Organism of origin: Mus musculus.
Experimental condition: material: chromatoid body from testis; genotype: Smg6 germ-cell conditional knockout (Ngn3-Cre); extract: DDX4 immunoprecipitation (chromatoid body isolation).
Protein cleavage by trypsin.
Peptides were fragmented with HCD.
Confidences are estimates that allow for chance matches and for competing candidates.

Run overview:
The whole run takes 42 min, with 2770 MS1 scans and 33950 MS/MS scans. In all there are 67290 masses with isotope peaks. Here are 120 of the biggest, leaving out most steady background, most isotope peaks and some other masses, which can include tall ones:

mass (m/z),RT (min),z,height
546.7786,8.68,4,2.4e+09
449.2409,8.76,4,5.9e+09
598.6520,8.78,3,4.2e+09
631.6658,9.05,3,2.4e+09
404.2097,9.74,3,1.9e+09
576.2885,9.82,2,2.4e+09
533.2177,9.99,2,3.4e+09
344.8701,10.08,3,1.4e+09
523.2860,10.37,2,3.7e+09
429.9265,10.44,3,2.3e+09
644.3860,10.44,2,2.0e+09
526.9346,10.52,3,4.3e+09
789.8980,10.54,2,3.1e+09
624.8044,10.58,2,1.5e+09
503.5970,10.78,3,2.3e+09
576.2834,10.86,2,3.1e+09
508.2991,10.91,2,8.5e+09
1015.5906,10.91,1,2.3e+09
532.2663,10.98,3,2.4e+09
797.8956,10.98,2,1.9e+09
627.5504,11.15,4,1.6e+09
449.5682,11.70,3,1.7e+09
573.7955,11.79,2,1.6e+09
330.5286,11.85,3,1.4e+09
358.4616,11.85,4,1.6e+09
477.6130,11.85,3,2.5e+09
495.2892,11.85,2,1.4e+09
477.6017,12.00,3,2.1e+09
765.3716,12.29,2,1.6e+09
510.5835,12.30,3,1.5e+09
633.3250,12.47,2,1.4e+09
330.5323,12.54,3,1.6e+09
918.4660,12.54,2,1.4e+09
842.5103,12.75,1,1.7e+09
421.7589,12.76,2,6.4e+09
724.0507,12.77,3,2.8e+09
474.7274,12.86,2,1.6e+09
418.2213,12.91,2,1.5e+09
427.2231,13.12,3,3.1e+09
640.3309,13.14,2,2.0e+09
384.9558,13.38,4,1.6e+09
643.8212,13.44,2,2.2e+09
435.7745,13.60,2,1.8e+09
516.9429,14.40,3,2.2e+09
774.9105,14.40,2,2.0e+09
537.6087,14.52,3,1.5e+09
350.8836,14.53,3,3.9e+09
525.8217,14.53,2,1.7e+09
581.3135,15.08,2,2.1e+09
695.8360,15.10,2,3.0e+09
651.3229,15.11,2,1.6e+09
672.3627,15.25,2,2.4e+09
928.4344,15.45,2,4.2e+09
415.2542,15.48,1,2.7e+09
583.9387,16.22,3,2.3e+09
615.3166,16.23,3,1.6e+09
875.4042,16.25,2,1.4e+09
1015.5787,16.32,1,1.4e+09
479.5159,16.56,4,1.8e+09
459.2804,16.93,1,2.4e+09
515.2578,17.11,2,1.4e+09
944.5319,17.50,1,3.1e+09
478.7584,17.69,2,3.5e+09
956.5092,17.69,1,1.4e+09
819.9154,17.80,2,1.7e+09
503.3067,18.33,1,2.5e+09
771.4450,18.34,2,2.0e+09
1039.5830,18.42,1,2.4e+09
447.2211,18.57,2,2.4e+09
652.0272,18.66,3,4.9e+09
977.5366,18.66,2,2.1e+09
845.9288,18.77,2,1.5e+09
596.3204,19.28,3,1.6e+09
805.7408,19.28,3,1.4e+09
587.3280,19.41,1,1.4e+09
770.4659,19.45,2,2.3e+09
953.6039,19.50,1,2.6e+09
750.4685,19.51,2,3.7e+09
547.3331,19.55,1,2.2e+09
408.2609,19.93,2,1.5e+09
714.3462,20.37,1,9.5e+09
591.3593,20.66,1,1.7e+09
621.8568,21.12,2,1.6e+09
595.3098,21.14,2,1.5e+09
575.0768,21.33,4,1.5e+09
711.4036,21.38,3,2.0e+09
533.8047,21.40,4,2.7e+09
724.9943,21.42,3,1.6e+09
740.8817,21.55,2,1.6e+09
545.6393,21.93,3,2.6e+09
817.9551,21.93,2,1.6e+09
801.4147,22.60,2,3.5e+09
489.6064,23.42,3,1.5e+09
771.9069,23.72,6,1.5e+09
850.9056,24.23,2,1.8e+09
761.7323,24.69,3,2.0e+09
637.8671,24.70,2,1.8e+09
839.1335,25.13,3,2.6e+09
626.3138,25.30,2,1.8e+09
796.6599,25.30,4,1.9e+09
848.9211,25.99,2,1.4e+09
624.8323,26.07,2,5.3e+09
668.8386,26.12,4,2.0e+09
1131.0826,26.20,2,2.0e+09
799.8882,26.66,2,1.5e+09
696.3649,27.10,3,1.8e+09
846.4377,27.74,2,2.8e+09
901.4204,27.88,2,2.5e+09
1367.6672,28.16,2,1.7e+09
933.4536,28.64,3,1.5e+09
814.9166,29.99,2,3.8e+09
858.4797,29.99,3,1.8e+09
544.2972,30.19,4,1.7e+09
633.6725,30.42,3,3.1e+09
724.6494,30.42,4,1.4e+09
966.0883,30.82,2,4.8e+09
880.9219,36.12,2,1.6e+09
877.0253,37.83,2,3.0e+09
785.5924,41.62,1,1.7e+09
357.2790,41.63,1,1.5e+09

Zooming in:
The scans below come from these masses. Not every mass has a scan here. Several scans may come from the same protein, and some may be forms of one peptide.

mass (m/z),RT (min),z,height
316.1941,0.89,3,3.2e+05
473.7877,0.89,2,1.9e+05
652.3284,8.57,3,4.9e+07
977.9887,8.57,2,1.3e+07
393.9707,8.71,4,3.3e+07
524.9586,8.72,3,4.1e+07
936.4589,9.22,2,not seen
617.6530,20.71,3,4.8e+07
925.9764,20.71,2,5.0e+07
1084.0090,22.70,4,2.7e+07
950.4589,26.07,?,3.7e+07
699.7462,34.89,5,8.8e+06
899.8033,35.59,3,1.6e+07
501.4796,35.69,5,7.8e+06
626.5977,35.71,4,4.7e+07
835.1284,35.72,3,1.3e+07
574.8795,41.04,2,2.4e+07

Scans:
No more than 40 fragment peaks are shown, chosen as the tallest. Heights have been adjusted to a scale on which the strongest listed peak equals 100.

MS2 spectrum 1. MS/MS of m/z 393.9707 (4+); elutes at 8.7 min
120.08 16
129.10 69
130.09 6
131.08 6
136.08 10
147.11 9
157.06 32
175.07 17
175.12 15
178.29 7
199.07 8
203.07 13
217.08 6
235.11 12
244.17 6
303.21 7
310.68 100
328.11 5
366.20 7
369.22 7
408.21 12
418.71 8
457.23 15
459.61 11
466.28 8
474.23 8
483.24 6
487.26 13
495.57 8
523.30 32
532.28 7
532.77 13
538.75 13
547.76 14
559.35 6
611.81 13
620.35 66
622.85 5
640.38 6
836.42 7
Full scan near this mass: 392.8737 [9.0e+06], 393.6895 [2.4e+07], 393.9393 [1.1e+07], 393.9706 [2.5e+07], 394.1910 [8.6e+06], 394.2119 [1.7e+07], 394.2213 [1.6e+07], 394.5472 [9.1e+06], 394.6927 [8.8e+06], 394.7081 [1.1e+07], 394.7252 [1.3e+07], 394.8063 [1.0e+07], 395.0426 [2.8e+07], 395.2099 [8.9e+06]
Matched peaks: 147.11: y1, 559.35: y5, 622.85: y11^2+, 487.26: y13^3+, 129.10: y1-18, 130.09: y1-17
What it could be:
1) LSQNKDEAKAVIEK [high, 90%]
Protein: Poly [ADP-ribose] polymerase (Parp1, Q921K2)
Probably co-isolated: SDFKEESEPGYKR, 4+, precursor 393.69. Ions: 175.12: y1, 203.07: b2, 303.21: y2, 466.28: y3, 523.30: y4, 620.35: y5, 836.42: y7

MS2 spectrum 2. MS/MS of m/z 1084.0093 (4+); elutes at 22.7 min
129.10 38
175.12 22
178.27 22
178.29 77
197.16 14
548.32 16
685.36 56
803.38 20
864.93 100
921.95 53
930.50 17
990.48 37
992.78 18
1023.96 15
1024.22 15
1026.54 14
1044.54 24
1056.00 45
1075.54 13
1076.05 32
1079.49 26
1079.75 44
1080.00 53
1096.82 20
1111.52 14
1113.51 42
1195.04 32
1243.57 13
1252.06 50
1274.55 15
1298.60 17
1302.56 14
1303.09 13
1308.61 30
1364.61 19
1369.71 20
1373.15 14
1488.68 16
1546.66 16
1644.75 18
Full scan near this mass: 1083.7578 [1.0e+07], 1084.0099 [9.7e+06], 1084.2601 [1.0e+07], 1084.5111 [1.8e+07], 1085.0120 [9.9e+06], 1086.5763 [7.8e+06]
Matched peaks: 175.12: y1, 548.32: y4, 1369.71: y11, 685.36: y11^2+, 864.93: y14^2+, 921.95: y15^2+, 990.48: y16^2+, 1056.00: y17^2+, 1113.51: y18^2+, 1195.04: y19^2+, 1252.06: y20^2+, 1308.61: y21^2+, 1644.75: y27^2+, 1096.82: y27^3+, 930.50: b8, 1044.54: b9, 1111.52: b19^2+, 1026.54: b9-18
What it could be:
1) KILSAC[Carbamidomethyl]EKNPTDAC[Carbamidomethyl]QLNYDMHNPFDIC[Carbamidomethyl]AASYRPIYR as its M+1 isotope [high, 90%]
Protein: Coatomer subunit alpha (Copa, Q8CIE6)

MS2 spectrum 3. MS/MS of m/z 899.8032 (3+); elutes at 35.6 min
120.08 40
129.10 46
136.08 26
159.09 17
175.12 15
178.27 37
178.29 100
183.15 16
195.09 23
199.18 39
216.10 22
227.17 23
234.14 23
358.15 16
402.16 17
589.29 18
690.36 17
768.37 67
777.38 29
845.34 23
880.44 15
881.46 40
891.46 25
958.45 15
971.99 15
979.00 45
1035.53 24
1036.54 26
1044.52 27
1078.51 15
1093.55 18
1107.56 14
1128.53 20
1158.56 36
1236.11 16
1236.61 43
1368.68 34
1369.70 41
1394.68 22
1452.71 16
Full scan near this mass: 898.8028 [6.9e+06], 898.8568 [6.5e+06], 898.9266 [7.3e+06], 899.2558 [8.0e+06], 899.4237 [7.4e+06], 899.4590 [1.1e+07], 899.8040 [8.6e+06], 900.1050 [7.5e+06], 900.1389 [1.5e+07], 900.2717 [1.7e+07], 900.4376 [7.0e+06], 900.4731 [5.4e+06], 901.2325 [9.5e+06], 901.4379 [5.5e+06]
Matched peaks: 175.12: y1, 768.37: y6, 881.46: y7, 1044.52: y8, 1158.56: y9, 1368.68: y11, 979.00: y16^2+, 1035.53: y17^2+, 1236.11: y21^2+, 227.17: b2, 199.18: a2, 402.16: SQAD internal, 120.08: imm F, 136.08: imm Y, 1236.61: y21^2+ 13C
What it could be:
1) LLSQADIPTKFDPINYLGEYLMR [high, 90%]
Protein: EF-hand calcium-binding domain-containing protein 5 (Efcab5, A0JP43)

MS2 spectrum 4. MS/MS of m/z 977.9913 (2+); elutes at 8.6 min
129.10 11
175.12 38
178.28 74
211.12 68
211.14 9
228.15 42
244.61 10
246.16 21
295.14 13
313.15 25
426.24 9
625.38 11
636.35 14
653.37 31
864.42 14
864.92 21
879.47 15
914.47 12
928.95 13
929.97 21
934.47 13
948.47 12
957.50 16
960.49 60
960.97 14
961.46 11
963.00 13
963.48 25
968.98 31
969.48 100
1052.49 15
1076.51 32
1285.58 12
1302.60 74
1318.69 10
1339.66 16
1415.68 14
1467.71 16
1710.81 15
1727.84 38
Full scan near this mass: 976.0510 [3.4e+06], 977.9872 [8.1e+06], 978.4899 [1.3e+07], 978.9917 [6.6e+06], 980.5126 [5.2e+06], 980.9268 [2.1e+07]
Matched peaks: 175.12: y1, 246.16: y2, 1076.51: y10, 1302.60: y12, 1415.68: y13, 1727.84: y16, 864.42: y16^2+, 228.15: b2, 653.37: b6, 879.47: b8, 1339.66: b13, 1467.71: b14, 1285.58: y12-17, 1710.81: y16-17, 211.12: b2-17, 636.35: b6-17, 625.38: a6, 968.98: p-18^2+, 969.48: p-17^2+, 295.14: PSQ-18 internal, 313.15: PSQ internal, 864.92: y16^2+ 13C
What it could be:
1) ARPSQLPEQSSSAQQNAR [high, 90%]
Protein: a variant or close relative of Kinesin-like protein KIF2A (Kif2a, P28740)

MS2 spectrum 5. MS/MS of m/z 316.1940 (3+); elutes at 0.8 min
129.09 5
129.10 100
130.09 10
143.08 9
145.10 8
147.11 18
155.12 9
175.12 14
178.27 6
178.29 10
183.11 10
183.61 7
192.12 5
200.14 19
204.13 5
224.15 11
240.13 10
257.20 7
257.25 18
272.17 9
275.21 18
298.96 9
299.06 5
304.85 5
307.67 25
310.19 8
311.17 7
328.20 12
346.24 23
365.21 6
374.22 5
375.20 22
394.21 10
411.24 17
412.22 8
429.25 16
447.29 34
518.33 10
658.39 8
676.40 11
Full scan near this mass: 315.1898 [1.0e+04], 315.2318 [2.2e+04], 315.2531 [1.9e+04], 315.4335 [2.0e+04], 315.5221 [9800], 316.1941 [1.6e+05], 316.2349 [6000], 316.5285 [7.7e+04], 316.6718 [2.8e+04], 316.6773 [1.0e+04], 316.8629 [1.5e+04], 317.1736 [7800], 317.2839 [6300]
Matched peaks: 147.11: y1, 275.21: y2, 346.24: y3, 447.29: y4, 224.15: y4^2+, 518.33: y5, 310.19: y6^2+, 676.40: y7, 374.22: y8^2+, 200.14: b2, 328.20: b4, 429.25: b5, 129.10: y1-18, 130.09: y1-17, 257.20: y2-18, 658.39: y7-18, 365.21: y8-18^2+, 183.11: b2-17, 311.17: b4-17, 411.24: b5-18, 143.08: AA internal
What it could be:
1) KAAGTATAKK [very high, 99%]
Protein: Histone H1.4 (H1-4, P43274)

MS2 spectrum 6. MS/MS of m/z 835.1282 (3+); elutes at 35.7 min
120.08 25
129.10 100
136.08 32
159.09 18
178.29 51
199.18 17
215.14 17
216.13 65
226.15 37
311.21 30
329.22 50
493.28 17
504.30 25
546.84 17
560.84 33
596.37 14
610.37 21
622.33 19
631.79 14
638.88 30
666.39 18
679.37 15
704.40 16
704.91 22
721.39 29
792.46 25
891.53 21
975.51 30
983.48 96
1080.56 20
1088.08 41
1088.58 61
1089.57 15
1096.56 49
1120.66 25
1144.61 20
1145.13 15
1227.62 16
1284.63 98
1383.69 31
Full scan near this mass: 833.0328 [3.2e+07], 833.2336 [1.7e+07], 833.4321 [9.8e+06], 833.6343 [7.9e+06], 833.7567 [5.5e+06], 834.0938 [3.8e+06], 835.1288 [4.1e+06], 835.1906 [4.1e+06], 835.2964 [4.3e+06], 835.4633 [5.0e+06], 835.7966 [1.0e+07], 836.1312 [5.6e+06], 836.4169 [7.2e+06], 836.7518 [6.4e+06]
Matched peaks: 493.28: y4, 622.33: y5, 721.39: y6, 983.48: y8, 1096.56: y9, 1227.62: y10, 1284.63: y11, 1383.69: y12, 975.51: y17^2+, 1088.08: y19^2+, 1144.61: y20^2+, 216.13: b2, 329.22: b3, 504.30: b9^2+, 1120.66: b10, 560.84: b10^2+, 610.37: b11^2+, 638.88: b12^2+, 704.40: b13^2+, 129.10: y1-18, 311.21: b3-18, 226.15: PK internal, 120.08: imm F, 704.91: b13^2+ 13C, 1088.58: y19^2+ 13C
What it could be:
1) SKLPKPVQELVGMIFDVESMKK [very high, 99%]
Protein: Poly [ADP-ribose] polymerase (Parp1, Q921K2)

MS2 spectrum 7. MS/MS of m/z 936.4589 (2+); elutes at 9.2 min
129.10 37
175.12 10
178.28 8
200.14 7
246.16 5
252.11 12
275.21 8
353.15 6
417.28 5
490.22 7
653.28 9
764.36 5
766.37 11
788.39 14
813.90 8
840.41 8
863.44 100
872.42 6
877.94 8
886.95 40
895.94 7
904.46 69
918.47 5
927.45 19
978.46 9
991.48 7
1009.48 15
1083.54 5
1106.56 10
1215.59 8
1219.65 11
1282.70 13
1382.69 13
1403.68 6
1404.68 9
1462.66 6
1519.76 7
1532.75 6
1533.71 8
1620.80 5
Matched peaks: 175.12: y1, 863.44: y8, 978.46: y9, 1219.65: y11, 1382.69: y12, 1519.76: y13, 1620.80: y14, 252.11: b2, 353.15: b3, 490.22: b4, 653.28: b5, 766.37: b6, 1009.48: b8, 991.48: b8-18, 927.45: p-18^2+
What it could be:
1) HNTHYIKDPGVSGYQR [very high, 99%]
Protein: EF-hand calcium-binding domain-containing protein 5 (Efcab5, A0JP43)

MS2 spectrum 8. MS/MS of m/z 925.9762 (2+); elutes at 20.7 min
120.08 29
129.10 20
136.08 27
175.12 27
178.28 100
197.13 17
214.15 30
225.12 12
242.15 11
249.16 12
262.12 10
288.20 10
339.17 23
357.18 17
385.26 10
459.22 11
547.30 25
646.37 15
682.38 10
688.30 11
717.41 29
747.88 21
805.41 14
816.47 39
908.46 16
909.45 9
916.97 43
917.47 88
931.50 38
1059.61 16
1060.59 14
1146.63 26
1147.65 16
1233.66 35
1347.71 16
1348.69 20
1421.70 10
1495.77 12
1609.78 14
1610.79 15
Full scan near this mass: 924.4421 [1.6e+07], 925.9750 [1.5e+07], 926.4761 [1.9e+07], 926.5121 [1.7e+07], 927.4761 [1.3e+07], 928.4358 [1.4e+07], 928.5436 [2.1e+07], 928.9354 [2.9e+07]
Matched peaks: 175.12: y1, 288.20: y2, 547.30: y4, 646.37: y5, 717.41: y6, 816.47: y7, 931.50: y8, 1059.61: y9, 1146.63: y10, 1233.66: y11, 1347.71: y12, 747.88: y13^2+, 1609.78: y14, 805.41: y14^2+, 242.15: b2, 357.18: b3, 225.12: b2-17, 339.17: b3-18, 688.30: b6-17, 214.15: a2, 916.97: p-18^2+, 917.47: p-17^2+, 262.12: FN internal, 120.08: imm F, 1610.79: y14 13C
What it could be:
1) QLDFNSSKDVAVMQLR [very high, 99%]
Protein: Coatomer subunit alpha (Copa, Q8CIE6)

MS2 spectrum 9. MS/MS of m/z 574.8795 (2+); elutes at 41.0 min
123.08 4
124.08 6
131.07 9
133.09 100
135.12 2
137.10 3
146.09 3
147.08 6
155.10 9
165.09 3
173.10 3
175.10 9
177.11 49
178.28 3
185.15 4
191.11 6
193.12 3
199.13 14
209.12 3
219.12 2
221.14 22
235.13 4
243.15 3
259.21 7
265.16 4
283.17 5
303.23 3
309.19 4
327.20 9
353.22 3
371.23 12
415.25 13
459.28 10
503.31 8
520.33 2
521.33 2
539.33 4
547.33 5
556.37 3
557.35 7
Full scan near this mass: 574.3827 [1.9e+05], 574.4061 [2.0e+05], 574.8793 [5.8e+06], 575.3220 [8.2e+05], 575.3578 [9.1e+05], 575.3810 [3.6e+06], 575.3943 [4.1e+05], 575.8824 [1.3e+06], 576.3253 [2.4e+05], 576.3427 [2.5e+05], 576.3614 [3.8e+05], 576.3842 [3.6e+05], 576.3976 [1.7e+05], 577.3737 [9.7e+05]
Matched peaks: -
What it could be: none found

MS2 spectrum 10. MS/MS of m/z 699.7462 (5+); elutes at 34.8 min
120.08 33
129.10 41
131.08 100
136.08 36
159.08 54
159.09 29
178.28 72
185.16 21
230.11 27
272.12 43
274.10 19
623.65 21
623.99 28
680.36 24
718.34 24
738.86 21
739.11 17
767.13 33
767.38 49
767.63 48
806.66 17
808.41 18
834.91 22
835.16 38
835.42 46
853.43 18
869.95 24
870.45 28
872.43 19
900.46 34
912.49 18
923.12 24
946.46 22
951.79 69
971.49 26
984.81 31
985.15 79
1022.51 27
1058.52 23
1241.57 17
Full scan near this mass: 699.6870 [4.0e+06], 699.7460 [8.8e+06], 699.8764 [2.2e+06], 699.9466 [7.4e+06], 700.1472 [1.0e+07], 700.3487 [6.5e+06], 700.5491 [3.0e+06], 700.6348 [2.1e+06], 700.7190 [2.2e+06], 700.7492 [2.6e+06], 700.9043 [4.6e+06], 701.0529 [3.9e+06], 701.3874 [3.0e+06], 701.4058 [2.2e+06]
Matched peaks: 872.43: y13^2+, 1241.57: y19^2+, 951.79: y23^3+, 984.81: y24^3+, 1022.51: y25^3+, 159.08: b2, 274.10: b3, 131.08: a2, 272.12: DGV internal, 120.08: imm F, 136.08: imm Y, 985.15: y24^3+ 13C
What it could be:
1) SADGVIVSGVKDVDDFFEHERTFLLEYHNR [high, 90%]
Protein: Sorting nexin-6 (Snx6, Q6P8X1)

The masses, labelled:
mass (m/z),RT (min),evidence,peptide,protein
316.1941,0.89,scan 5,KAAGTATAKK,H1-4
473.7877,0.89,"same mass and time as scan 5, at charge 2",KAAGTATAKK,H1-4
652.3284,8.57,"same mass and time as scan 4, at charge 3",ARPSQLPEQSSSAQQNAR,a variant or close relative of Kif2a
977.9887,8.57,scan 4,ARPSQLPEQSSSAQQNAR,a variant or close relative of Kif2a
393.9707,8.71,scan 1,LSQNKDEAKAVIEK,Parp1
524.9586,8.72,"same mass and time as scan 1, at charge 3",LSQNKDEAKAVIEK,Parp1
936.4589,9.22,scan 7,HNTHYIKDPGVSGYQR,Efcab5
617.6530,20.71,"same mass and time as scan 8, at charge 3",QLDFNSSKDVAVMQLR,Copa
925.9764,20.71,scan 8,QLDFNSSKDVAVMQLR,Copa
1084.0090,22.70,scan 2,KILSAC[Carbamidomethyl]EKNPTDAC[Carbamidomethyl]QLNYDMHNPFDIC[Carbamidomethyl]AASYRPIYR as its M+1 isotope,Copa
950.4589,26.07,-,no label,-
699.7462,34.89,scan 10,SADGVIVSGVKDVDDFFEHERTFLLEYHNR,Snx6
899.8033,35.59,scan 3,LLSQADIPTKFDPINYLGEYLMR,Efcab5
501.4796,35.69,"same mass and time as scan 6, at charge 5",SKLPKPVQELVGMIFDVESMKK,Parp1
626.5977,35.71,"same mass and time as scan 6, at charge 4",SKLPKPVQELVGMIFDVESMKK,Parp1
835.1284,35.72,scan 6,SKLPKPVQELVGMIFDVESMKK,Parp1
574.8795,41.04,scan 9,no label,-

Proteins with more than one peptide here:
- Scans 1 and 6: 2 peptides of Poly [ADP-ribose] polymerase (Parp1, Q921K2). These scans cover residues 402-415 and 663-684 of its 1014 residues.
- Scans 2 and 8: 2 peptides of Coatomer subunit alpha (Copa, Q8CIE6). These scans cover residues 343-358 and 1143-1178 of its 1224 residues.
- Scans 3 and 7: 2 peptides of EF-hand calcium-binding domain-containing protein 5 (Efcab5, A0JP43). These scans cover residues 10-48 of its 1406 residues.